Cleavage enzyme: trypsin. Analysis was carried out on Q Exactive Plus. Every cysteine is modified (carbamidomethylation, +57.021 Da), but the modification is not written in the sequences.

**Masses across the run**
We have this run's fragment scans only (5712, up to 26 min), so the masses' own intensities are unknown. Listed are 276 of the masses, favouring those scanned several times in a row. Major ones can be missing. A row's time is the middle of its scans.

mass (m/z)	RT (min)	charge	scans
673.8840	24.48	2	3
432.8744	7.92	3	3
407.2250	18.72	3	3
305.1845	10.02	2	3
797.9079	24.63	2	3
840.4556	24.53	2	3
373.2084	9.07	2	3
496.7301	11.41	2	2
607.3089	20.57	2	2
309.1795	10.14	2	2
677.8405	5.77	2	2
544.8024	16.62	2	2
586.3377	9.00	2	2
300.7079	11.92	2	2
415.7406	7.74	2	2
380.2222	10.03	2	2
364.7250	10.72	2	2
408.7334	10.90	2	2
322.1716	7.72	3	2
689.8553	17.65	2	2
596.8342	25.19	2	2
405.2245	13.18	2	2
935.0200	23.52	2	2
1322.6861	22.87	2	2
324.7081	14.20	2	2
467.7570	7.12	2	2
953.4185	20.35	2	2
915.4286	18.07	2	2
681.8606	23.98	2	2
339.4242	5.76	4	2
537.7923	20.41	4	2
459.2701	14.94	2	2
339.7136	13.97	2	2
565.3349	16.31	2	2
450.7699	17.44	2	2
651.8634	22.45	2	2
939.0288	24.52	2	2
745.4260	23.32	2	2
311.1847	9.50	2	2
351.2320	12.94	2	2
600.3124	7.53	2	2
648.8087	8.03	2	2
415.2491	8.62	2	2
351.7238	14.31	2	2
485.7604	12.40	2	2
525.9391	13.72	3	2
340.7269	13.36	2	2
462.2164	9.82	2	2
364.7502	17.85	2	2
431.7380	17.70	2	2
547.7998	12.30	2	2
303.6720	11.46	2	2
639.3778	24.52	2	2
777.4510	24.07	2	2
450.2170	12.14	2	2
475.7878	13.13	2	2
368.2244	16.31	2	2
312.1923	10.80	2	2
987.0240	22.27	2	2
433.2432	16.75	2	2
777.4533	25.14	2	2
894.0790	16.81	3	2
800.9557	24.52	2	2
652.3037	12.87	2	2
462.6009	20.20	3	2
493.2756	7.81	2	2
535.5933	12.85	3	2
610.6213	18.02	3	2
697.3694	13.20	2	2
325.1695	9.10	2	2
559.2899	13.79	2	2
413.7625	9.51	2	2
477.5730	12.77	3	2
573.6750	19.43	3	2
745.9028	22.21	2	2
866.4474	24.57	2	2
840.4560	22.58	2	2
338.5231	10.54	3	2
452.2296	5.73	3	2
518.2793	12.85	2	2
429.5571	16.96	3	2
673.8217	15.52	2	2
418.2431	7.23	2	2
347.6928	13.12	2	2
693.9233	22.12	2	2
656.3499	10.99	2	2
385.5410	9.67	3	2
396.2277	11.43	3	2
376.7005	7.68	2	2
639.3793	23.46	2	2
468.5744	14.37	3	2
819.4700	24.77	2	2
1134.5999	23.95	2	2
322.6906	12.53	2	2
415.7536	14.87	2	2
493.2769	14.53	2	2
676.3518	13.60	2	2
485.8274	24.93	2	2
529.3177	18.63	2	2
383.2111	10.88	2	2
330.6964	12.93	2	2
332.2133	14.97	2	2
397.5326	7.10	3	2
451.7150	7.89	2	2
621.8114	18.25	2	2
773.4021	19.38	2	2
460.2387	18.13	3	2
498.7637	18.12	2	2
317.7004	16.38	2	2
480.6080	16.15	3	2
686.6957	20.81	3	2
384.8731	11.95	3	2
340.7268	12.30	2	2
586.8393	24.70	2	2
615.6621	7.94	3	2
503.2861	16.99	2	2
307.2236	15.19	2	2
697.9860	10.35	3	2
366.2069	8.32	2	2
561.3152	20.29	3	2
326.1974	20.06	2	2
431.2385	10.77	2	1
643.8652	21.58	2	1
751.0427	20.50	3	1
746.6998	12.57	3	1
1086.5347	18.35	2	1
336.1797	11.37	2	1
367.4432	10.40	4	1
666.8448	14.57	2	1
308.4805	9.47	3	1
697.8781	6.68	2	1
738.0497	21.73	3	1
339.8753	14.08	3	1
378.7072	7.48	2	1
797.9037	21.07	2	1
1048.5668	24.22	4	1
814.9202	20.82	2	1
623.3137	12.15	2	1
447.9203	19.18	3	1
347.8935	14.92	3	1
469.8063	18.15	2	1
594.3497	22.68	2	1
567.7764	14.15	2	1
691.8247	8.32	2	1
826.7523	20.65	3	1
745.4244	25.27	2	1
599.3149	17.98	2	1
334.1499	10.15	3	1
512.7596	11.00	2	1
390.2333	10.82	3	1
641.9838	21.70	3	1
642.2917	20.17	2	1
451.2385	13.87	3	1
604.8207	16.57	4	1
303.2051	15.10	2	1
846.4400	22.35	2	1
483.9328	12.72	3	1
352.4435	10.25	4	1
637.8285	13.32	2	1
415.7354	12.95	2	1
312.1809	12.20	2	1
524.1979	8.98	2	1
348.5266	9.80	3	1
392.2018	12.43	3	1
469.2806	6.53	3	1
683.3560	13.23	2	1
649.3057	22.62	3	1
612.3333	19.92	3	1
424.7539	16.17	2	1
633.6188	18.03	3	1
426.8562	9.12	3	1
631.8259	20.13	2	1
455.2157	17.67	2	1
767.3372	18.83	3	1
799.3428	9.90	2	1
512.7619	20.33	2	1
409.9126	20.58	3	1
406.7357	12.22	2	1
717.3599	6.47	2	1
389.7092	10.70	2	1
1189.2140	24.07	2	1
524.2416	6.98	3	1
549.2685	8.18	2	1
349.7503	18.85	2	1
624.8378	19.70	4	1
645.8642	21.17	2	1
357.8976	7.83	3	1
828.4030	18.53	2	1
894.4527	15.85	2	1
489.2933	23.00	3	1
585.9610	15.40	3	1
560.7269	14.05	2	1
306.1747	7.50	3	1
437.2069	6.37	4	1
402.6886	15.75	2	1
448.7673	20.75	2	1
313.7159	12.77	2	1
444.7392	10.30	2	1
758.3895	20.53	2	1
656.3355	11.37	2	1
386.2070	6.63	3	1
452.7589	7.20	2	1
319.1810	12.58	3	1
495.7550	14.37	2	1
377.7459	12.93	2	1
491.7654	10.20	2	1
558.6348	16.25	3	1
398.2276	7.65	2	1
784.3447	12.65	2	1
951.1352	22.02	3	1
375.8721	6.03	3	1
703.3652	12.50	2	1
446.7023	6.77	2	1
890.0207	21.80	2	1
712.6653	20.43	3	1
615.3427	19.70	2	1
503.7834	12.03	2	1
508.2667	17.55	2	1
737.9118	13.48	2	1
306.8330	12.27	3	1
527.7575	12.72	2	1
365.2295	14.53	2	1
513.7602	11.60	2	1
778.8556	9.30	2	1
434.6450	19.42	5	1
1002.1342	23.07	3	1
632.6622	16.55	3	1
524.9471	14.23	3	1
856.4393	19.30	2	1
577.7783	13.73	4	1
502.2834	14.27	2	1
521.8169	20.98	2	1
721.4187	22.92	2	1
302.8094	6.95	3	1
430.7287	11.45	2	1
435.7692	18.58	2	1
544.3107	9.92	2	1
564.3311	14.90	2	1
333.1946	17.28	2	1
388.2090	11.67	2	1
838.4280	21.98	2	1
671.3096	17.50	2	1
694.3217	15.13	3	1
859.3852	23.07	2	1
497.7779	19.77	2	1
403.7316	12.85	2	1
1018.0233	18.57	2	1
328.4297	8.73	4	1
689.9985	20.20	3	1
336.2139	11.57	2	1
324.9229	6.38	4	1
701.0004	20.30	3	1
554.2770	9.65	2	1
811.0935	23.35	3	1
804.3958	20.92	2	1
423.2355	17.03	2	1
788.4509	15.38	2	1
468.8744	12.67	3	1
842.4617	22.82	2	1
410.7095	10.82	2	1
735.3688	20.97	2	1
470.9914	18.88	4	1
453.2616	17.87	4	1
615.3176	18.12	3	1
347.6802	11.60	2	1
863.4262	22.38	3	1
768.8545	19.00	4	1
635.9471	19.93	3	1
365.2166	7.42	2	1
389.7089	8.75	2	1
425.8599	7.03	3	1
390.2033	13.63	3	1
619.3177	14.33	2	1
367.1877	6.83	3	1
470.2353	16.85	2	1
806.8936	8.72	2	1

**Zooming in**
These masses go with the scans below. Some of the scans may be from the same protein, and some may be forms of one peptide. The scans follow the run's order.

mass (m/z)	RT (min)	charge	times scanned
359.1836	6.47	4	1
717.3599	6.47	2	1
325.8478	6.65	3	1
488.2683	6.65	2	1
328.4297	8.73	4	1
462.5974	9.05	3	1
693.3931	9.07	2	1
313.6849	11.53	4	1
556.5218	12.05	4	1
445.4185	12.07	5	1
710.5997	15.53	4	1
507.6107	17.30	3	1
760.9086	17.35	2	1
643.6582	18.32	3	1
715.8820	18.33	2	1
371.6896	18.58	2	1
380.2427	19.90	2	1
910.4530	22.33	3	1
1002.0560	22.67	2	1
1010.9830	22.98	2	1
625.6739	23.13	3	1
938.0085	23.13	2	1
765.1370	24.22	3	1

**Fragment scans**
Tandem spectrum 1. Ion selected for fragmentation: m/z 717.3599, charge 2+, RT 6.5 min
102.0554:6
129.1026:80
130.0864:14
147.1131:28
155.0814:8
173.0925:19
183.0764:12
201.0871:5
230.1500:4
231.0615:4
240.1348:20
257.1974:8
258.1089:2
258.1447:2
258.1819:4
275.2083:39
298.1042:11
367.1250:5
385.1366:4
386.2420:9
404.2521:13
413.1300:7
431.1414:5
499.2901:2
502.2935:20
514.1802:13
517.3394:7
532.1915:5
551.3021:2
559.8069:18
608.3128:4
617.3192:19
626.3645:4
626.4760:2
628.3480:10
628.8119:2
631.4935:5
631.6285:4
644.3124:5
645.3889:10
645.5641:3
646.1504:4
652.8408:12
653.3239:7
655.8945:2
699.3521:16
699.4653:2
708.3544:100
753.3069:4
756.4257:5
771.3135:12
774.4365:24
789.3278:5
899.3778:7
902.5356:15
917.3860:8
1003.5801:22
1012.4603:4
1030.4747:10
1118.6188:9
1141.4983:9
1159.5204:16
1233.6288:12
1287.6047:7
Candidates, best first: {"EADDTKEQIEKK": "firm"}
Peak identities: 102.0554 [a1], 129.1026 [y1-H2O], 130.0864 [y1-NH3], 147.1131 [y1], 173.0925 [a2], 183.0764 [b2-H2O], 201.0871 [b2], 230.1500 [internal TK], 231.0615 [internal DD], 240.1348 [internal KE-H2O], 257.1974 [y2-H2O], 258.1089 [internal EQ], 258.1447 [internal KE], 258.1819 [y2-NH3], 275.2083 [y2], 298.1042 [b3-H2O], 386.2420 [y3-H2O], 404.2521 [y3], 413.1300 [b4-H2O], 431.1414 [b4], 499.2901 [internal KEQI], 502.2935 [y8 2+], 514.1802 [b5-H2O], 517.3394 [y4], 532.1915 [b5], 551.3021 [y9-NH3 2+], 559.8069 [y9 2+], 608.3128 [y10-H2O 2+], 617.3192 [y10 2+], 644.3124 [b11 2+], 645.3889 [y5], 652.8408 [y11 2+], 708.3544 [precursor-H2O 2+], 756.4257 [y6-H2O], 771.3135 [b7-H2O], 774.4365 [y6], 789.3278 [b7], 899.3778 [b8-H2O], 902.5356 [y7], 917.3860 [b8], 1003.5801 [y8], 1012.4603 [b9-H2O], 1030.4747 [b9], 1118.6188 [y9], 1141.4983 [b10-H2O], 1159.5204 [b10], 1233.6288 [y10], 1287.6047 [b11]

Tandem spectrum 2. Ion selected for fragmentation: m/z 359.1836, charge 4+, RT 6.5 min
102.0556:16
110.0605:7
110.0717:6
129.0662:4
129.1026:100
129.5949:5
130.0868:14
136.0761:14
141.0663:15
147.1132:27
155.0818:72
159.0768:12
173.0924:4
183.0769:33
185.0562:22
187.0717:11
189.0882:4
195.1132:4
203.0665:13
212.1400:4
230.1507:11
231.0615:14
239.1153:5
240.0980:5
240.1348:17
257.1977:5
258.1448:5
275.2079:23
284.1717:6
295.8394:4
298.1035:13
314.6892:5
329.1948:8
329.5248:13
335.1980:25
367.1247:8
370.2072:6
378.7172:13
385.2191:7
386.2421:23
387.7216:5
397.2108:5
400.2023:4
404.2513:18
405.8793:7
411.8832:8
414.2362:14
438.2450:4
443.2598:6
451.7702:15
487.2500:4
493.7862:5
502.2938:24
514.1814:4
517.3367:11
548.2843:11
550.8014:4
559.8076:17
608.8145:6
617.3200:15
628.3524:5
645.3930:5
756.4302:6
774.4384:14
Same neutral mass as scan 1, at another charge and at about the same time. Recurring here: scan 1's y2, y3, y4, y5, y6, y8 2+, y9 2+ and y10 2+.
Candidates, best first: {"EADDTKEQIEKK": "firm"}
Peak identities: 102.0556 [a1], 129.1026 [y1-H2O], 129.5949 [y2-NH3 2+], 130.0868 [y1-NH3], 147.1132 [y1], 159.0768 [internal AD-CO], 173.0924 [a2], 183.0769 [b2-H2O], 187.0717 [internal AD], 203.0665 [internal DD-CO], 212.1400 [internal TK-H2O], 230.1507 [internal TK], 231.0615 [internal DD], 240.1348 [internal KE-H2O], 257.1977 [y2-H2O], 258.1448 [internal KE], 275.2079 [y2], 298.1035 [b3-H2O], 314.6892 [y5-NH3 2+], 335.1980 [y8 3+], 378.7172 [y6-H2O 2+], 386.2421 [y3-H2O], 387.7216 [y6 2+], 404.2513 [y3], 411.8832 [y10 3+], 443.2598 [y7-NH3 2+], 451.7702 [y7 2+], 487.2500 [internal TKEQ], 502.2938 [y8 2+], 514.1814 [b5-H2O], 517.3367 [y4], 550.8014 [y9-H2O 2+], 559.8076 [y9 2+], 617.3200 [y10 2+], 645.3930 [y5], 756.4302 [y6-H2O], 774.4384 [y6]

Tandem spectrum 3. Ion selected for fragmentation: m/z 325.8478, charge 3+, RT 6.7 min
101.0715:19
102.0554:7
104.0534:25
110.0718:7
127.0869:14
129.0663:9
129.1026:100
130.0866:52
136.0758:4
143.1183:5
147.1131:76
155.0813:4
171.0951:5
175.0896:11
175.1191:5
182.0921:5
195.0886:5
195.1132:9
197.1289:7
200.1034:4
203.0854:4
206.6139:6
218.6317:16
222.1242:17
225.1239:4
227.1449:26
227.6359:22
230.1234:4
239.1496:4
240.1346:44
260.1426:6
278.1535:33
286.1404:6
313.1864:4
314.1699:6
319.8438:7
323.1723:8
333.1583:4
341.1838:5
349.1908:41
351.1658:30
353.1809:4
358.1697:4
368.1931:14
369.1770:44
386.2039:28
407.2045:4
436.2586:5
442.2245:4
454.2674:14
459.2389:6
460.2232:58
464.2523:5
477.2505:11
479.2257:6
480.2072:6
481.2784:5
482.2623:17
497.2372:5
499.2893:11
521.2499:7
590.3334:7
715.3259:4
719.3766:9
Candidates, best first: {"QKEIQAMK": "firm"}
Peak identities: 101.0715 [a1], 102.0554 [immonium E], 104.0534 [immonium M], 129.1026 [y1-H2O], 130.0866 [y1-NH3], 147.1131 [y1], 175.0896 [internal AM-CO], 200.1034 [internal QA], 203.0854 [internal AM], 239.1496 [b2-H2O], 240.1346 [b2-NH3], 260.1426 [y2-H2O], 278.1535 [y2], 313.1864 [internal IQA], 319.8438 [precursor-H2O 3+], 341.1838 [b6-NH3 2+], 349.1908 [y3], 368.1931 [b3-H2O], 369.1770 [b3-NH3], 386.2039 [b3], 459.2389 [y4-H2O], 460.2232 [y4-NH3], 477.2505 [y4], 481.2784 [b4-H2O], 482.2623 [b4-NH3], 499.2893 [b4], 590.3334 [y5], 719.3766 [y6]

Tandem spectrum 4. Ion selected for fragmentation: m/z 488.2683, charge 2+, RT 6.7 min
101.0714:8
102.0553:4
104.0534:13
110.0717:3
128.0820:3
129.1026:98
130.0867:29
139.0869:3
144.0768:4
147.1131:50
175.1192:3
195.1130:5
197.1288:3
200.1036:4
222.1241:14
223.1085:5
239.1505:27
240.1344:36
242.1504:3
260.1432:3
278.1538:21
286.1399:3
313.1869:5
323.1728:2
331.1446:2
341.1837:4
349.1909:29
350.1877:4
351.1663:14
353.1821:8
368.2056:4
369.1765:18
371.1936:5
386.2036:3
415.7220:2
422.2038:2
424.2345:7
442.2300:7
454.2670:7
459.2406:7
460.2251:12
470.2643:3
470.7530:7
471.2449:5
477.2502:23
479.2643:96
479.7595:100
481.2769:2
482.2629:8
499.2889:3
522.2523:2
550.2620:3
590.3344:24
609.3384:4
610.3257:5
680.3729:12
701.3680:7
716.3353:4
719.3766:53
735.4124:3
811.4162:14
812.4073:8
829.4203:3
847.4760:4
The same neutral mass as scan 3, at another charge and at about the same time. The peaks in common include that scan's b3, b4, y1, y2, y3, y4, y5 and y6.
Candidates, best first: {"QKEIQAMK": "firm"}
Peak identities: 101.0714 [a1], 102.0553 [immonium E], 104.0534 [immonium M], 129.1026 [y1-H2O], 130.0867 [y1-NH3], 147.1131 [y1], 200.1036 [internal QA], 239.1505 [b2-H2O], 240.1344 [b2-NH3], 242.1504 [internal IQ], 260.1432 [y2-H2O], 278.1538 [y2], 313.1869 [internal IQA], 331.1446 [internal QAM], 341.1837 [b6-NH3 2+], 349.1909 [y3], 353.1821 [internal EIQ-H2O], 369.1765 [b3-NH3], 371.1936 [internal EIQ], 386.2036 [b3], 415.7220 [y7-NH3 2+], 442.2300 [internal EIQA], 459.2406 [y4-H2O], 460.2251 [y4-NH3], 477.2502 [y4], 479.2643 [precursor-H2O 2+], 479.7595 [precursor-NH3 2+], 481.2769 [b4-H2O], 482.2629 [b4-NH3], 499.2889 [b4], 590.3344 [y5], 609.3384 [b5-H2O], 610.3257 [b5-NH3], 680.3729 [b6-H2O], 701.3680 [y6-H2O], 719.3766 [y6], 811.4162 [b7-H2O], 829.4203 [b7], 847.4760 [y7]

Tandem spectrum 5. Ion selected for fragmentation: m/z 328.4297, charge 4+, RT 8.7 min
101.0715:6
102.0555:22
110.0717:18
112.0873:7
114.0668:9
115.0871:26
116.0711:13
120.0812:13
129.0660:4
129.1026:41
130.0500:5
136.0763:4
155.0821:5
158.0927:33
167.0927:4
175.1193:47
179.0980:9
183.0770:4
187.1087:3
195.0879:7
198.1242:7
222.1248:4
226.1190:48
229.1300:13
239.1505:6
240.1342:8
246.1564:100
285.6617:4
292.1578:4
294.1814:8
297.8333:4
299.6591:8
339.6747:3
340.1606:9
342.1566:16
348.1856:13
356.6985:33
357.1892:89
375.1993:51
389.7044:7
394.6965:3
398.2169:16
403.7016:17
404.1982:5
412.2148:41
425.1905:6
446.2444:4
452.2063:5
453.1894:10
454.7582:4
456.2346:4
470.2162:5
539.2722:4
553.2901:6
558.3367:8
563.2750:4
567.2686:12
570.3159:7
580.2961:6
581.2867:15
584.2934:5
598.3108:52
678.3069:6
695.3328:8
Candidates, best first: {"KQFGHPQIEAR": "firm"}
Peak identities: 101.0715 [immonium Q], 102.0555 [immonium E], 110.0717 [immonium H], 112.0873 [immonium R-NH3], 120.0812 [immonium F], 158.0927 [y1-NH3], 167.0927 [internal GH-CO], 175.1193 [y1], 179.0980 [y3-H2O 2+], 195.0879 [internal GH], 198.1242 [internal PQ-CO], 222.1248 [b4-H2O 2+], 226.1190 [internal PQ], 229.1300 [y2-NH3], 239.1505 [b2-H2O], 240.1342 [b2-NH3], 246.1564 [y2], 299.6591 [b5 2+], 339.6747 [b6-NH3 2+], 342.1566 [internal FGH], 348.1856 [b6 2+], 357.1892 [y3-H2O], 375.1993 [y3], 403.7016 [b7-NH3 2+], 412.2148 [b7 2+], 470.2162 [internal QFGH], 570.3159 [a5], 580.2961 [b5-H2O], 581.2867 [b5-NH3], 598.3108 [b5]

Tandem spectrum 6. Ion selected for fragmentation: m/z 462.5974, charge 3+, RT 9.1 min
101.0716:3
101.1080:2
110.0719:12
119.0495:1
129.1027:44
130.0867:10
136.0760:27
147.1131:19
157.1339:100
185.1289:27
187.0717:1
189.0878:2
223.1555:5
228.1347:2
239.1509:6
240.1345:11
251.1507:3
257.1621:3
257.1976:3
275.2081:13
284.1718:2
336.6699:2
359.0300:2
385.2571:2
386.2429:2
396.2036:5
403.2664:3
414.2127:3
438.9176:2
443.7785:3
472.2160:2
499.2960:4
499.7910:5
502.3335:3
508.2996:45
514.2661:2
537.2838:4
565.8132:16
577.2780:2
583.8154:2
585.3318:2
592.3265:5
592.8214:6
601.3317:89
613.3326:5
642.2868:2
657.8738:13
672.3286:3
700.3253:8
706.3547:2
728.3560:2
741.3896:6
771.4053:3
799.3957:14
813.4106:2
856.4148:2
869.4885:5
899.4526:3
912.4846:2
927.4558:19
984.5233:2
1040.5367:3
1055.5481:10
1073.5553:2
Candidates, best first: {"ALADEREVVQKK": "firm"}
Peak identities: 101.0716 [immonium Q], 101.1080 [immonium K], 129.1027 [y1-H2O], 130.0867 [y1-NH3], 147.1131 [y1], 157.1339 [a2], 185.1289 [b2], 187.0717 [internal AD], 228.1347 [internal VQ], 257.1621 [internal QK], 257.1976 [y2-H2O], 275.2081 [y2], 385.2571 [y3-H2O], 386.2429 [y3-NH3], 403.2664 [y3], 438.9176 [y11 3+], 443.7785 [y7 2+], 472.2160 [internal ADER], 499.2960 [y8-H2O 2+], 499.7910 [y8-NH3 2+], 502.3335 [y4], 508.2996 [y8 2+], 514.2661 [internal EREV], 565.8132 [y9 2+], 592.3265 [y10-H2O 2+], 592.8214 [y10-NH3 2+], 601.3317 [y10 2+], 657.8738 [y11 2+]

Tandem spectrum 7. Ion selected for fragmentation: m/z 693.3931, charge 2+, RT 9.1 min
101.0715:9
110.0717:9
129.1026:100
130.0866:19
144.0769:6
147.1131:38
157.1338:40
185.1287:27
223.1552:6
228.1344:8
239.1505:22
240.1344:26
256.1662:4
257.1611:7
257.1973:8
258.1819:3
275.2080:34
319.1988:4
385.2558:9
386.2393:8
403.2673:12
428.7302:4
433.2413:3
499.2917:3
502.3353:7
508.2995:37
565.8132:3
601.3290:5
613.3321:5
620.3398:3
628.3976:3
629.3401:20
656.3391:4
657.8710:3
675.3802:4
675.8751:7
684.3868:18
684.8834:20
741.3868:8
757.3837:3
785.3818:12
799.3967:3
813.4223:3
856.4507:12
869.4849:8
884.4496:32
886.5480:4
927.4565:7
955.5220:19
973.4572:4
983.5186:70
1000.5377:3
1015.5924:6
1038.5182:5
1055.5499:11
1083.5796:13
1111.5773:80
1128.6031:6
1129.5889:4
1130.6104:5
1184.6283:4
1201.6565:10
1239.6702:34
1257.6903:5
The same neutral mass as scan 6, at another charge and at about the same time. Shared peaks include that scan's y1, y2, y3, y4, y8 2+, y9 2+, y10 2+ and y11 2+.
Candidates, best first: {"ALADEREVVQKK": "firm"}
Peak identities: 101.0715 [immonium Q], 129.1026 [y1-H2O], 130.0866 [y1-NH3], 147.1131 [y1], 157.1338 [a2], 185.1287 [b2], 228.1344 [internal VQ], 256.1662 [b3], 257.1611 [internal QK], 257.1973 [y2-H2O], 258.1819 [y2-NH3], 275.2080 [y2], 385.2558 [y3-H2O], 386.2393 [y3-NH3], 403.2673 [y3], 499.2917 [y8-H2O 2+], 502.3353 [y4], 508.2995 [y8 2+], 565.8132 [y9 2+], 601.3290 [y10 2+], 620.3398 [b11 2+], 656.3391 [b6], 657.8710 [y11 2+], 684.3868 [precursor-H2O 2+], 684.8834 [precursor-NH3 2+], 757.3837 [a7], 785.3818 [b7], 856.4507 [a8], 884.4496 [b8], 886.5480 [y7], 955.5220 [a9], 983.5186 [b9], 1015.5924 [y8], 1083.5796 [a10], 1111.5773 [b10], 1130.6104 [y9], 1184.6283 [y10-NH3], 1201.6565 [y10], 1239.6702 [b11]

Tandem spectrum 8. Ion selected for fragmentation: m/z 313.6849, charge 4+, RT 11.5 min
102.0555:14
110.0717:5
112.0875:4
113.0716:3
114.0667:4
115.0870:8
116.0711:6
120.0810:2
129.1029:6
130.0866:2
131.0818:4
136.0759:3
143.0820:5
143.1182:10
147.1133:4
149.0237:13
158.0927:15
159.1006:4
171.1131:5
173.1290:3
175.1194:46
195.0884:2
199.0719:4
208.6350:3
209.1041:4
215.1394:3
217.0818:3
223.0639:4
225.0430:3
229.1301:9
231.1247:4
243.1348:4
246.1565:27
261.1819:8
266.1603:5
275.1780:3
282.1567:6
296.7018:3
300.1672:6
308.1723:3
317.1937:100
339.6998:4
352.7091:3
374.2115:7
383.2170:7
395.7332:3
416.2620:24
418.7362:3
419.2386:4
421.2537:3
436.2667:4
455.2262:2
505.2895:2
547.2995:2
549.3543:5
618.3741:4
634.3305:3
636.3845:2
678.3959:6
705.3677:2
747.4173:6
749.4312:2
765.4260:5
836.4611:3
Candidates, best first: {"KHGLLESAVAAR": "firm"}
Peak identities: 102.0555 [immonium E], 110.0717 [immonium H], 112.0875 [immonium R-NH3], 115.0870 [internal AA-CO], 143.0820 [internal AA], 143.1182 [internal GL-CO], 158.0927 [y1-NH3], 159.1006 [y3 2+], 171.1131 [internal GL], 175.1194 [y1], 195.0884 [internal HG], 199.0719 [internal ES-H2O], 208.6350 [y4 2+], 215.1394 [internal LE-CO], 217.0818 [internal ES], 229.1301 [y2-NH3], 243.1348 [internal LE], 246.1565 [y2], 266.1603 [b2], 275.1780 [b5 2+], 300.1672 [y3-NH3], 308.1723 [internal HGL], 317.1937 [y3], 339.6998 [b6 2+], 374.2115 [b7-H2O 2+], 383.2170 [b7 2+], 416.2620 [y4], 418.7362 [b8 2+], 419.2386 [b4-NH3], 421.2537 [internal HGLL], 436.2667 [b4], 549.3543 [b5], 678.3959 [b6], 747.4173 [b7-H2O], 765.4260 [b7], 836.4611 [b8]

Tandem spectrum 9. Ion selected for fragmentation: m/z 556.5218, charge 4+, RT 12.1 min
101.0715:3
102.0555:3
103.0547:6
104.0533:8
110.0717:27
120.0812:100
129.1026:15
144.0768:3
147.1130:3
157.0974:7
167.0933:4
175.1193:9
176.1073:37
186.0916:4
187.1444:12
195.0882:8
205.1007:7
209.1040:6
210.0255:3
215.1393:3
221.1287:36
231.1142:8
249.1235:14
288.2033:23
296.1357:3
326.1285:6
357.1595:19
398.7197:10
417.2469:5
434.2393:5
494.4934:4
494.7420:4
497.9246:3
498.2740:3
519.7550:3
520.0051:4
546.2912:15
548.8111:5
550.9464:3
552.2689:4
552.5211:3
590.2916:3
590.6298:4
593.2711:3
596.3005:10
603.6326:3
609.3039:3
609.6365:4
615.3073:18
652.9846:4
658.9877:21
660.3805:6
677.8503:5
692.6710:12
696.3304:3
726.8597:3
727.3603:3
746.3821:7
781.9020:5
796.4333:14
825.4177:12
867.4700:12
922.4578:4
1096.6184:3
Candidates, best first: {"FTMGHSAHEETKAHIEELR": "firm"}
Peak identities: 102.0555 [immonium E], 104.0533 [immonium M], 110.0717 [immonium H], 120.0812 [immonium F], 167.0933 [internal GH-CO], 175.1193 [y1], 195.0882 [internal GH], 209.1040 [internal AH], 221.1287 [a2], 231.1142 [b2-H2O], 249.1235 [b2], 288.2033 [y2], 296.1357 [internal HSA], 326.1285 [internal MGH], 398.7197 [y6 2+], 417.2469 [y3], 434.2393 [y7 2+], 494.4934 [y17 4+], 494.7420 [y17 4+ isotope], 497.9246 [y12 3+], 519.7550 [y18 4+], 520.0051 [y18 4+ isotope], 546.2912 [y4], 548.8111 [y9 2+], 552.2689 [precursor-NH3 4+], 552.5211 [precursor-NH3 4+ isotope], 596.3005 [y15 3+], 615.3073 [y16 3+], 658.9877 [y17 3+], 677.8503 [y11 2+], 692.6710 [y18 3+], 746.3821 [y12 2+], 781.9020 [y13 2+], 796.4333 [y6], 825.4177 [y14 2+], 867.4700 [y7], 922.4578 [y16 2+], 1096.6184 [y9]

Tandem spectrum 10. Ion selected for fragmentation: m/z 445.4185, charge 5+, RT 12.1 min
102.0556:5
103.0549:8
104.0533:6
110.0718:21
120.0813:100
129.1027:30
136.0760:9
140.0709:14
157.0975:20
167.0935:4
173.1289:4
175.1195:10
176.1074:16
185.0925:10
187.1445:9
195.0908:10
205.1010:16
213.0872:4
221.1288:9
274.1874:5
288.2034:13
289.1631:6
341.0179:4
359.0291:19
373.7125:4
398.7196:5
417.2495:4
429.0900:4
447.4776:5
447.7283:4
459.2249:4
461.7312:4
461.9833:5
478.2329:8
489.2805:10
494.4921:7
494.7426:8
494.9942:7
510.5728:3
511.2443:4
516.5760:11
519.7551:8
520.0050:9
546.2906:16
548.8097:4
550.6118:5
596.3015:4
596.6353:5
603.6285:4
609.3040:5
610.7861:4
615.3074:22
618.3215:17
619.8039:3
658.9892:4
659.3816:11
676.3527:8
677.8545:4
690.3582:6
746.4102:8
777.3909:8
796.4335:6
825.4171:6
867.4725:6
Same neutral mass as scan 9, in a different charge state and at about the same time. Shared peaks include scan 9's y6 2+, y7, y9 2+, y11 2+, y14 2+, y15 3+, y16 3+ and y17 3+.
Candidates, best first: {"FTMGHSAHEETKAHIEELR": "firm"}
Peak identities: 102.0556 [immonium E], 104.0533 [immonium M], 110.0718 [immonium H], 120.0813 [immonium F], 175.1195 [y1], 221.1288 [a2], 288.2034 [y2], 398.7196 [y6 2+], 417.2495 [y3], 489.2805 [y8-H2O 2+], 546.2906 [y4], 548.8097 [y9 2+], 550.6118 [y14 3+], 596.3015 [y15 3+], 596.6353 [y15 3+ isotope], 615.3074 [y16 3+], 658.9892 [y17 3+], 659.3816 [y5], 677.8545 [y11 2+], 796.4335 [y6], 825.4171 [y14 2+], 867.4725 [y7]

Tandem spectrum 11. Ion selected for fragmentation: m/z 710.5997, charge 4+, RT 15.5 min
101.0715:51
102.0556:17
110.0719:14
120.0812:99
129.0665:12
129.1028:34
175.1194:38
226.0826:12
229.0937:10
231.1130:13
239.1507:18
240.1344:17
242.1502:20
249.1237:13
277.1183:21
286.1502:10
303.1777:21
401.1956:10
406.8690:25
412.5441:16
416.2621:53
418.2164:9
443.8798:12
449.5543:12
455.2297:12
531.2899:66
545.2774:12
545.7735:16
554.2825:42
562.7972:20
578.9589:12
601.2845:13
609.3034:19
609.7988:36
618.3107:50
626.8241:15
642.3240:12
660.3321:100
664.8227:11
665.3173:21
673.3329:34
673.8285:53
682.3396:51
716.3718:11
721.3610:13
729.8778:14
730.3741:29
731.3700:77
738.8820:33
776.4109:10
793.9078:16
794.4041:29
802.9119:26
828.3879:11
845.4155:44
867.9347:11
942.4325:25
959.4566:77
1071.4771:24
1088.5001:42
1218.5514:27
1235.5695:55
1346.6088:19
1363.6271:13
Candidates, best first: {"QKGTQLHEANQQLQFENNAEDLQR": "firm"}
Peak identities: 101.0715 [a1], 102.0556 [immonium E], 110.0719 [immonium H], 120.0812 [immonium F], 175.1194 [y1], 229.0937 [internal NN], 239.1507 [b2-H2O], 240.1344 [b2-NH3], 242.1502 [internal QL], 249.1237 [internal FE-CO], 277.1183 [internal FE], 286.1502 [y2-NH3], 303.1777 [y2], 412.5441 [b11 3+], 416.2621 [y3], 455.2297 [b12 3+], 531.2899 [y4], 545.2774 [b10-H2O 2+], 545.7735 [b10-NH3 2+], 554.2825 [b10 2+], 609.3034 [b11-H2O 2+], 609.7988 [b11-NH3 2+], 618.3107 [b11 2+], 642.3240 [y5-H2O], 660.3321 [y5], 673.3329 [b12-H2O 2+], 673.8285 [b12-NH3 2+], 682.3396 [b12 2+], 729.8778 [b13-H2O 2+], 730.3741 [b13-NH3 2+], 731.3700 [y6], 738.8820 [b13 2+], 776.4109 [b7-NH3], 793.9078 [b14-H2O 2+], 794.4041 [b14-NH3 2+], 802.9119 [b14 2+], 828.3879 [y7-NH3], 845.4155 [y7], 867.9347 [b15-NH3 2+], 942.4325 [y8-NH3], 959.4566 [y8], 1071.4771 [y9-NH3], 1088.5001 [y9], 1218.5514 [y10-NH3], 1235.5695 [y10], 1346.6088 [y11-NH3], 1363.6271 [y11]

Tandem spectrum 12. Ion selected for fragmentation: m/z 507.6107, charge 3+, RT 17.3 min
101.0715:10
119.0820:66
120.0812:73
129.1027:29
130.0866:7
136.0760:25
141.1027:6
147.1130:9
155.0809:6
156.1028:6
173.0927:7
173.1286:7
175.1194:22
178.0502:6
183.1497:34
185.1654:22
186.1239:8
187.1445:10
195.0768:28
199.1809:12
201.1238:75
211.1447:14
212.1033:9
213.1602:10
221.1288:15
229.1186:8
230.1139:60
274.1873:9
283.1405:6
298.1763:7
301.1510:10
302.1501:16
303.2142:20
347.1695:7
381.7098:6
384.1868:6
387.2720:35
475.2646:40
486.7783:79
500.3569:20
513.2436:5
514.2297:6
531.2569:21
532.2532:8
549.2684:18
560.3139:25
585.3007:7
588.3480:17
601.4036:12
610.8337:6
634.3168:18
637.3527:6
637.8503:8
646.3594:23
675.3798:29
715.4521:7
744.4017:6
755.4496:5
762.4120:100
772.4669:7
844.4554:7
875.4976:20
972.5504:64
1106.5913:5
Candidates, best first: {"TQATFPISSLGDRK": "firm"}
Peak identities: 101.0715 [immonium Q], 120.0812 [immonium F], 129.1027 [y1-H2O], 130.0866 [y1-NH3], 147.1130 [y1], 155.0809 [internal AT-H2O], 173.0927 [internal AT], 173.1286 [internal IS-CO], 183.1497 [internal PI-CO], 201.1238 [internal IS], 211.1447 [internal PI], 212.1033 [b2-H2O], 230.1139 [b2], 283.1405 [b3-H2O], 298.1763 [internal PIS], 301.1510 [b3], 303.2142 [y2], 381.7098 [y7 2+], 384.1868 [b4-H2O], 475.2646 [y4], 486.7783 [y9 2+], 531.2569 [b5-H2O], 549.2684 [b5], 560.3139 [y10 2+], 588.3480 [y5], 610.8337 [y11 2+], 637.3527 [y12-H2O 2+], 637.8503 [y12-H2O 2+ isotope], 646.3594 [y12 2+], 675.3798 [y6], 744.4017 [y7-H2O], 762.4120 [y7], 875.4976 [y8], 972.5504 [y9]

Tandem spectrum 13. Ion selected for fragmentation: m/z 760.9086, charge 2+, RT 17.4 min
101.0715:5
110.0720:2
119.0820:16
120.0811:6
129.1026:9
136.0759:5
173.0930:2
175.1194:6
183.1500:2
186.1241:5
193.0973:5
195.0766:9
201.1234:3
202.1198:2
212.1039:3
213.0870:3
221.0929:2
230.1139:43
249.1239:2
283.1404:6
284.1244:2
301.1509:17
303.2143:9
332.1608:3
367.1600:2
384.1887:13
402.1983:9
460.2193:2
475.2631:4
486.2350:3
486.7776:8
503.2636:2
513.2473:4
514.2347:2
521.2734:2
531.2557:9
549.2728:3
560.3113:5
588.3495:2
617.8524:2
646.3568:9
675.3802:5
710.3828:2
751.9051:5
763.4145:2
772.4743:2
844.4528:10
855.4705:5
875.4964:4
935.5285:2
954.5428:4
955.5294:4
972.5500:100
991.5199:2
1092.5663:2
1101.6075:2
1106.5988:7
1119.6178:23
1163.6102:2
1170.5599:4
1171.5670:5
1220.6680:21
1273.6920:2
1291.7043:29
Same neutral mass as scan 12, in a different charge state and at about the same time. Shared peaks include scan 12's y4, y5, y6, y8, y9, y9 2+, y10 2+ and y12 2+.
Candidates, best first: {"TQATFPISSLGDRK": "firm"}
Peak identities: 101.0715 [immonium Q], 120.0811 [immonium F], 129.1026 [y1-H2O], 173.0930 [internal AT], 201.1234 [internal IS], 202.1198 [a2], 212.1039 [b2-H2O], 213.0870 [b2-NH3], 230.1139 [b2], 249.1239 [internal TF], 283.1404 [b3-H2O], 284.1244 [b3-NH3], 301.1509 [b3], 303.2143 [y2], 384.1887 [b4-H2O], 402.1983 [b4], 475.2631 [y4], 486.7776 [y9 2+], 521.2734 [a5], 531.2557 [b5-H2O], 549.2728 [b5], 560.3113 [y10 2+], 588.3495 [y5], 646.3568 [y12 2+], 675.3802 [y6], 710.3828 [y13 2+], 751.9051 [precursor-H2O 2+], 875.4964 [y8], 954.5428 [y9-H2O], 955.5294 [y9-NH3], 972.5500 [y9], 1101.6075 [y10-H2O], 1119.6178 [y10], 1220.6680 [y11], 1273.6920 [y12-H2O], 1291.7043 [y12]

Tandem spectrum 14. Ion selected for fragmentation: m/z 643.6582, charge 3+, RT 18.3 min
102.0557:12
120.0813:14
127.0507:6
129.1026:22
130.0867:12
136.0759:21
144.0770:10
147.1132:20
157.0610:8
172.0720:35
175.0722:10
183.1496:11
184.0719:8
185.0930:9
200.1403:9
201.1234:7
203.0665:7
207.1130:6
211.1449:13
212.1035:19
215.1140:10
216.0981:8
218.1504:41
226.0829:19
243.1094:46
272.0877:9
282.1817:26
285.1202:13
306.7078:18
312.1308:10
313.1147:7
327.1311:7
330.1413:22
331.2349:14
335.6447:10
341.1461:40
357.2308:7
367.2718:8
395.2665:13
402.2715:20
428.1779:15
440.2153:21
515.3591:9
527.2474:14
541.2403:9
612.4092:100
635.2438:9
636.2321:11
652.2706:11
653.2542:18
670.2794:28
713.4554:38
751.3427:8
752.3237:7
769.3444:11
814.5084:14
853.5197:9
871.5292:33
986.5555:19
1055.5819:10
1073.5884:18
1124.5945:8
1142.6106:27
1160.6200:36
Candidates, best first: {"NGASPNEVSSDGTTPLAIAK": "firm"}
Peak identities: 102.0557 [immonium E], 129.1026 [y1-H2O], 130.0867 [y1-NH3], 144.0770 [a2], 147.1132 [y1], 157.0610 [internal SS-H2O], 172.0720 [b2], 175.0722 [internal SS], 183.1496 [internal PL-CO], 185.0930 [internal SP], 200.1403 [y2-H2O], 201.1234 [y2-NH3], 203.0665 [internal SD], 211.1449 [internal PL], 212.1035 [internal PN], 215.1140 [a3], 216.0981 [internal GAS], 218.1504 [y2], 226.0829 [b3-NH3], 243.1094 [b3], 282.1817 [internal PLA], 306.7078 [y6 2+], 312.1308 [b4-H2O], 313.1147 [b4-NH3], 330.1413 [b4], 331.2349 [y3], 341.1461 [internal PNE], 357.2308 [y7 2+], 395.2665 [internal PLAI], 402.2715 [y4], 428.1779 [internal SPNE], 440.2153 [internal PNEV], 515.3591 [y5], 527.2474 [internal PNEVS], 541.2403 [b6], 612.4092 [y6], 652.2706 [b7-H2O], 653.2542 [b7-NH3], 670.2794 [b7], 713.4554 [y7], 751.3427 [b8-H2O], 752.3237 [b8-NH3], 769.3444 [b8], 814.5084 [y8], 853.5197 [y9-H2O], 871.5292 [y9], 986.5555 [y10], 1055.5819 [y11-H2O], 1073.5884 [y11], 1142.6106 [y12-H2O], 1160.6200 [y12]

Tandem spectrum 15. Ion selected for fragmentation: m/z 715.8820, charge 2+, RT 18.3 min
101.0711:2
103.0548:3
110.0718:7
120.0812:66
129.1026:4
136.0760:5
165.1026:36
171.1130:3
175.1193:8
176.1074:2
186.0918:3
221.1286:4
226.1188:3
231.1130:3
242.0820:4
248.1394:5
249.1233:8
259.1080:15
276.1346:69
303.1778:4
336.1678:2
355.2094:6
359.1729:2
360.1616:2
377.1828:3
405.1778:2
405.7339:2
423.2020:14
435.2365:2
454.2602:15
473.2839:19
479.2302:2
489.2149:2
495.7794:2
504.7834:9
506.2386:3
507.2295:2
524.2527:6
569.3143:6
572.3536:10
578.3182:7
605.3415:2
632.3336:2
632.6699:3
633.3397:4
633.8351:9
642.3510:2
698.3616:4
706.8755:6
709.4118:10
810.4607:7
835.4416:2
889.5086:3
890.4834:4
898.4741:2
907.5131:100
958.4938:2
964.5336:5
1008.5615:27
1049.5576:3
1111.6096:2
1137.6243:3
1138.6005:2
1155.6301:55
Candidates, best first: {"FQFTPTHVGLQR": "firm"}
Peak identities: 101.0711 [immonium Q], 110.0718 [immonium H], 120.0812 [immonium F], 171.1130 [internal GL], 175.1193 [y1], 221.1286 [internal FT-CO], 231.1130 [internal FT-H2O], 248.1394 [a2], 249.1233 [internal FT], 259.1080 [b2-NH3], 276.1346 [b2], 303.1778 [y2], 336.1678 [internal PTH], 355.2094 [y6 2+], 359.1729 [internal QFT-H2O], 377.1828 [internal QFT], 405.7339 [y7 2+], 423.2020 [b3], 435.2365 [internal PTHV], 454.2602 [y8 2+], 473.2839 [y4], 495.7794 [y9-H2O 2+], 504.7834 [y9 2+], 506.2386 [b4-H2O], 507.2295 [b4-NH3], 524.2527 [b4], 569.3143 [y10-H2O 2+], 572.3536 [y5], 578.3182 [y10 2+], 605.3415 [internal PTHVGL], 633.3397 [y11-H2O 2+], 633.8351 [y11-NH3 2+], 642.3510 [y11 2+], 706.8755 [precursor-H2O 2+], 709.4118 [y6], 810.4607 [y7], 889.5086 [y8-H2O], 890.4834 [y8-NH3], 907.5131 [y8], 1008.5615 [y9], 1137.6243 [y10-H2O], 1138.6005 [y10-NH3], 1155.6301 [y10]

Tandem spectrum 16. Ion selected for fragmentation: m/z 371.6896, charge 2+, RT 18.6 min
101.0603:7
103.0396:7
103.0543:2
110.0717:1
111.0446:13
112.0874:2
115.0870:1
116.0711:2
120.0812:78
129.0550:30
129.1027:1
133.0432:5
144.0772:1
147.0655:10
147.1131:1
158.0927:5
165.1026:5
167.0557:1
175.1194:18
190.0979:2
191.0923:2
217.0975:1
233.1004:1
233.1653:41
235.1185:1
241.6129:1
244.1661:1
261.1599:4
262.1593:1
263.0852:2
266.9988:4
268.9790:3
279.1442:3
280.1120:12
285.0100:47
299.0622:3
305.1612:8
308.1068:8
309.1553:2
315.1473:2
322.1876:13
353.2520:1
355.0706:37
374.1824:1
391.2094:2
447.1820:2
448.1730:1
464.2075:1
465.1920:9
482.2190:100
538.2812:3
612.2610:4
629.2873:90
Candidates, best first: not identified

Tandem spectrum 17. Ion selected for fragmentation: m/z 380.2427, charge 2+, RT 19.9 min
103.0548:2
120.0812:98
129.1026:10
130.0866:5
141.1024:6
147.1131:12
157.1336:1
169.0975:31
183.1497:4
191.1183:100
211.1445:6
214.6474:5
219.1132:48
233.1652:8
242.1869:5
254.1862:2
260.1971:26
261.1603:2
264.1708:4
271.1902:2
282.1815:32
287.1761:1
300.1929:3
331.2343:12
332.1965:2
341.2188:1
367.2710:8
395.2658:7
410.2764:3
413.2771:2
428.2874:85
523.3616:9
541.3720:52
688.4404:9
Candidates, best first: {"AFLPALK": "firm"}
Peak identities: 120.0812 [immonium F], 129.1026 [y1-H2O], 130.0866 [y1-NH3], 141.1024 [internal PA-CO], 147.1131 [y1], 169.0975 [internal PA], 183.1497 [internal LP-CO], 191.1183 [a2], 211.1445 [internal LP], 214.6474 [y4 2+], 219.1132 [b2], 233.1652 [internal FL-CO], 242.1869 [y2-H2O], 260.1971 [y2], 261.1603 [internal FL], 271.1902 [y5 2+], 282.1815 [internal LPA], 331.2343 [y3], 332.1965 [b3], 395.2658 [internal LPAL], 410.2764 [y4-H2O], 428.2874 [y4], 541.3720 [y5], 688.4404 [y6]

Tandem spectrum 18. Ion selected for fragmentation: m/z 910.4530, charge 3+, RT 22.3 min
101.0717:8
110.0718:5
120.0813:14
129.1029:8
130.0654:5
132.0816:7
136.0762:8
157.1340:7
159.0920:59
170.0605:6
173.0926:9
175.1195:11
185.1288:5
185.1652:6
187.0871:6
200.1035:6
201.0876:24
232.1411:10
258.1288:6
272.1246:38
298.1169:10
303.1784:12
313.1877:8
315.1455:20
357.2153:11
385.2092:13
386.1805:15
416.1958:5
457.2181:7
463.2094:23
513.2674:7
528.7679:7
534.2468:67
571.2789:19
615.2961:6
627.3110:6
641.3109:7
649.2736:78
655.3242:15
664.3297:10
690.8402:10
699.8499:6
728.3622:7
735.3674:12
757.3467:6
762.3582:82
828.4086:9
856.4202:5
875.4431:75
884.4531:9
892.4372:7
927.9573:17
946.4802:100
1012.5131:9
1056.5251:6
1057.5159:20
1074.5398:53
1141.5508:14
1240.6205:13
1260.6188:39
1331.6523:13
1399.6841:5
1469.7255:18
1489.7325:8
Candidates, best first: {"AEAIQNKEQEVSAAWQALLDACAGR": "firm"}
Peak identities: 101.0717 [immonium Q], 157.1340 [internal AI-CO], 159.0920 [immonium W], 173.0926 [a2], 175.1195 [y1], 185.1288 [internal AI], 200.1035 [internal QA], 201.0876 [b2], 232.1411 [y2], 272.1246 [b3], 303.1784 [y3], 313.1877 [internal AIQ], 315.1455 [internal WQ], 357.2153 [a4], 385.2092 [b4], 386.1805 [internal AWQ], 416.1958 [internal SAAW], 457.2181 [internal AAWQ], 463.2094 [y4], 513.2674 [b5], 528.7679 [y10-H2O 2+], 534.2468 [y5], 571.2789 [b10 2+], 627.3110 [b6], 649.2736 [y6], 655.3242 [b12-H2O 2+], 664.3297 [b12 2+], 690.8402 [b13-H2O 2+], 699.8499 [b13 2+], 735.3674 [b14 2+], 762.3582 [y7], 828.4086 [b15 2+], 875.4431 [y8], 884.4531 [b8], 892.4372 [b16 2+], 927.9573 [b17 2+], 946.4802 [y9], 1012.5131 [b9], 1056.5251 [y10-H2O], 1057.5159 [y10-NH3], 1074.5398 [y10], 1141.5508 [b10], 1240.6205 [b11], 1260.6188 [y11], 1331.6523 [y12], 1469.7255 [b14], 1489.7325 [y14]

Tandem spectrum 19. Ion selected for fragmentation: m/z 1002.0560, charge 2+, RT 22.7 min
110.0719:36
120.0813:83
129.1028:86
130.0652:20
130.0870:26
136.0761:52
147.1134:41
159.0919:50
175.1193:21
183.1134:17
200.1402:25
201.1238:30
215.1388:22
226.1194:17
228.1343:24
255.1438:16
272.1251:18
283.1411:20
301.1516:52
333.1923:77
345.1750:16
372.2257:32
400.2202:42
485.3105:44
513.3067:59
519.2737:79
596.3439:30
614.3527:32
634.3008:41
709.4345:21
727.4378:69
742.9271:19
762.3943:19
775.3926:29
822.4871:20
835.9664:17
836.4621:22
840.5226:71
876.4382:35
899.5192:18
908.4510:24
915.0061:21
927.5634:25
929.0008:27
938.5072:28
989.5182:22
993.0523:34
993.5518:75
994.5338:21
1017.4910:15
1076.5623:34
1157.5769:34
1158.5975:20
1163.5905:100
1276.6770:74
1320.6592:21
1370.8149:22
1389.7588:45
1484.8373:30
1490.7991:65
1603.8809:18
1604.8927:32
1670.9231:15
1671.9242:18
Candidates, best first: {"KGDVLTLLSSINKDWWK": "firm"}
Peak identities: 129.1028 [y1-H2O], 130.0870 [y1-NH3], 147.1134 [y1], 159.0919 [immonium W], 183.1134 [internal LS-H2O], 200.1402 [internal IN-CO], 201.1238 [internal LS], 215.1388 [internal LT], 228.1343 [internal IN], 272.1251 [internal GDV], 283.1411 [b3-H2O], 301.1516 [b3], 333.1923 [y2], 372.2257 [a4], 400.2202 [b4], 485.3105 [a5], 513.3067 [b5], 519.2737 [y3], 596.3439 [b6-H2O], 614.3527 [b6], 634.3008 [y4], 709.4345 [b7-H2O], 727.4378 [b7], 742.9271 [b14 2+], 762.3943 [y5], 835.9664 [b15 2+], 836.4621 [b15 2+ isotope], 840.5226 [b8], 876.4382 [y6], 927.5634 [b9], 929.0008 [b16 2+], 989.5182 [y7], 993.0523 [precursor-H2O 2+], 993.5518 [precursor-NH3 2+], 1076.5623 [y8], 1163.5905 [y9], 1276.6770 [y10], 1389.7588 [y11], 1484.8373 [b14], 1490.7991 [y12], 1603.8809 [y13], 1604.8927 [y13 isotope], 1670.9231 [b15], 1671.9242 [b15 isotope]

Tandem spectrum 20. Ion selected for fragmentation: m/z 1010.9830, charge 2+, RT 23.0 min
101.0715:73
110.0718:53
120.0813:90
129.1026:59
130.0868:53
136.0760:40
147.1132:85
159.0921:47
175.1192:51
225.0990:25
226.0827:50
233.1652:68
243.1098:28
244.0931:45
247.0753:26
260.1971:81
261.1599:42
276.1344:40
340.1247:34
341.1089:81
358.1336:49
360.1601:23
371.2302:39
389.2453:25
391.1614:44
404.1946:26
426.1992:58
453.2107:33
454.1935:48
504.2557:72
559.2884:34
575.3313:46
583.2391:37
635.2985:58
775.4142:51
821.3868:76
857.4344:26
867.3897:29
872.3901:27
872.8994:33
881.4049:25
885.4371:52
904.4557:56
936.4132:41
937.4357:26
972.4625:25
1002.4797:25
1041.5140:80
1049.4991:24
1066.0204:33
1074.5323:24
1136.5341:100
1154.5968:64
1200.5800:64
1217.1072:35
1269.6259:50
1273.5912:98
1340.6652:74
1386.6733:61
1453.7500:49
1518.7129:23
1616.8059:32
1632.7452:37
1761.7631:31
Candidates, best first: {"LFQDMLHSIDWMDEIK": "firm"}
Peak identities: 101.0715 [immonium Q], 110.0718 [immonium H], 120.0813 [immonium F], 129.1026 [y1-H2O], 130.0868 [y1-NH3], 147.1132 [y1], 159.0921 [immonium W], 225.0990 [internal HS], 233.1652 [a2], 244.0931 [internal QD], 247.0753 [internal DM], 260.1971 [y2], 261.1599 [b2], 276.1344 [internal FQ], 360.1601 [internal DML], 371.2302 [y3-H2O], 389.2453 [y3], 391.1614 [internal FQD], 453.2107 [internal HSID], 821.3868 [y6], 857.4344 [a7], 872.3901 [b14-H2O 2+], 872.8994 [b14-H2O 2+ isotope], 885.4371 [b7], 936.4132 [y7], 972.4625 [b8], 1002.4797 [precursor-NH3 2+], 1049.4991 [y8], 1136.5341 [y9], 1200.5800 [b10], 1273.5912 [y10], 1761.7631 [b14]

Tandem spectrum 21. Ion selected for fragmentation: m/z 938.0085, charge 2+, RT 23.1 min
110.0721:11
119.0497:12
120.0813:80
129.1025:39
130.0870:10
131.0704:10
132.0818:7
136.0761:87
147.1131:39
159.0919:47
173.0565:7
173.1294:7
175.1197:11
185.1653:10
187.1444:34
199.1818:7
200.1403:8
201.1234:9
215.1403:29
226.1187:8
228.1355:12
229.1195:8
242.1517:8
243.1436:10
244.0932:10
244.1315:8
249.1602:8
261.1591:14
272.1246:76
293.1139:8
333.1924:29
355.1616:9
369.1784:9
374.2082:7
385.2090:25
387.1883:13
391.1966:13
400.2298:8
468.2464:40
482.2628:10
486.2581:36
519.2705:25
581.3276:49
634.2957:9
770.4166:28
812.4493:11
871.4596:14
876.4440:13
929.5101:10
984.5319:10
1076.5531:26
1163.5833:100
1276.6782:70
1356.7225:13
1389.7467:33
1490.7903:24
Compared with scan 19, this peptide measures about 128.10 Da lighter. Recurring here: that scan's y3, y4, y6, y8, y9, y10, y11 and y12. Shifted by that mass: that scan's b3 to 173.0565 (b2 here), b4 to 272.1246 (b3 here), b5 to 385.2090 (b4 here), b6 to 486.2581 (b5 here), b14 to 1356.7225 (b13 here).
Candidates, best first: {"GDVLTLLSSINKDWWK": "firm"}
Peak identities: 129.1025 [y1-H2O], 130.0870 [y1-NH3], 147.1131 [y1], 159.0919 [immonium W], 173.0565 [b2], 173.1294 [internal LS-CO], 187.1444 [internal LT-CO], 200.1403 [internal IN-CO], 201.1234 [internal LS], 215.1403 [internal LT], 228.1355 [internal IN], 243.1436 [internal NK], 244.1315 [a3], 272.1246 [b3], 333.1924 [y2], 385.2090 [b4], 468.2464 [b5-H2O], 486.2581 [b5], 519.2705 [y3], 581.3276 [b6-H2O], 634.2957 [y4], 876.4440 [y6], 1076.5531 [y8], 1163.5833 [y9], 1276.6782 [y10], 1356.7225 [b13], 1389.7467 [y11], 1490.7903 [y12]

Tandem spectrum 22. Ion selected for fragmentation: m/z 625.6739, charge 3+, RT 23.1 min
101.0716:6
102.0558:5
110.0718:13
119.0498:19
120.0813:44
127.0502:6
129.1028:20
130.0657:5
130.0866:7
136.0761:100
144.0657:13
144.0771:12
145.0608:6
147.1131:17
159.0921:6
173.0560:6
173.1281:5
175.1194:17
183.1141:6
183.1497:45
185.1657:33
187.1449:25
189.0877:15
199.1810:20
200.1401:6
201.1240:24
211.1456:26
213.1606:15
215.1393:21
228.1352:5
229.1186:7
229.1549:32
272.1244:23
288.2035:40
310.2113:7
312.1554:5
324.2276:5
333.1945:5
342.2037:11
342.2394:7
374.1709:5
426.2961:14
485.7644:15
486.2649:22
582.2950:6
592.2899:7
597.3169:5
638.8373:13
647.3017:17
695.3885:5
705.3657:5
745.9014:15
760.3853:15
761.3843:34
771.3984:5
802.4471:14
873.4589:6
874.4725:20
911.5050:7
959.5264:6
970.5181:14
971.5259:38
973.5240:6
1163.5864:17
The same neutral mass as scan 21, in a different charge state and at about the same time. Shared peaks include scan 21's b2, b3, b5, y1, y2 and y9.
Candidates, best first: {"GDVLTLLSSINKDWWK": "firm"}
Peak identities: 129.1028 [y1-H2O], 130.0866 [y1-NH3], 145.0608 [a2], 147.1131 [y1], 159.0921 [immonium W], 173.0560 [b2], 272.1244 [b3], 333.1945 [y2], 486.2649 [b5], 582.2950 [y9 2+], 638.8373 [y10 2+], 695.3885 [y11 2+], 745.9014 [y12 2+], 802.4471 [y13 2+], 971.5259 [y7-H2O], 1163.5864 [y9]

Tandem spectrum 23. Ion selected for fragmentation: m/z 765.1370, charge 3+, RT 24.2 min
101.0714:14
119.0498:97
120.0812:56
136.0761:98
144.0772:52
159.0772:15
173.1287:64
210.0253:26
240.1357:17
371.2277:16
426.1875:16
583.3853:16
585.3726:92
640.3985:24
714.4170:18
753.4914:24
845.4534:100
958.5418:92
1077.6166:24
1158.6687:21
Candidates, best first: {"ISGLLVAVLVGLSILMEPILSR": "good"}
Peak identities: 173.1287 [a2], 240.1357 [b3-H2O], 371.2277 [b4], 583.3853 [b6], 585.3726 [y5], 714.4170 [y6], 753.4914 [b8], 845.4534 [y7], 958.5418 [y8], 1158.6687 [y10]

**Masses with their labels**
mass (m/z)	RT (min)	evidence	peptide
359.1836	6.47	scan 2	EADDTKEQIEKK
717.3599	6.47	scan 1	EADDTKEQIEKK
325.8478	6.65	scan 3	QKEIQAMK
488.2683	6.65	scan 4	QKEIQAMK
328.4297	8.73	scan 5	KQFGHPQIEAR
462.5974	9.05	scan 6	ALADEREVVQKK
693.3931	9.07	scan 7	ALADEREVVQKK
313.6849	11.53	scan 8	KHGLLESAVAAR
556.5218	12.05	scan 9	FTMGHSAHEETKAHIEELR
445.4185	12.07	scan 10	FTMGHSAHEETKAHIEELR
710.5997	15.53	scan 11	QKGTQLHEANQQLQFENNAEDLQR
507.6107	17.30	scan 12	TQATFPISSLGDRK
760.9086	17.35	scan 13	TQATFPISSLGDRK
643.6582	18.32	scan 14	NGASPNEVSSDGTTPLAIAK
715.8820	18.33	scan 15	FQFTPTHVGLQR
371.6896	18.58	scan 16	unknown
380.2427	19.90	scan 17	AFLPALK
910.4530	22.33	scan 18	AEAIQNKEQEVSAAWQALLDACAGR
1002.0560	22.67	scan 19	KGDVLTLLSSINKDWWK
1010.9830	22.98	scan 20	LFQDMLHSIDWMDEIK
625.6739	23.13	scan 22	GDVLTLLSSINKDWWK
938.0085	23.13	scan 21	GDVLTLLSSINKDWWK
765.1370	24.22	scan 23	ISGLLVAVLVGLSILMEPILSR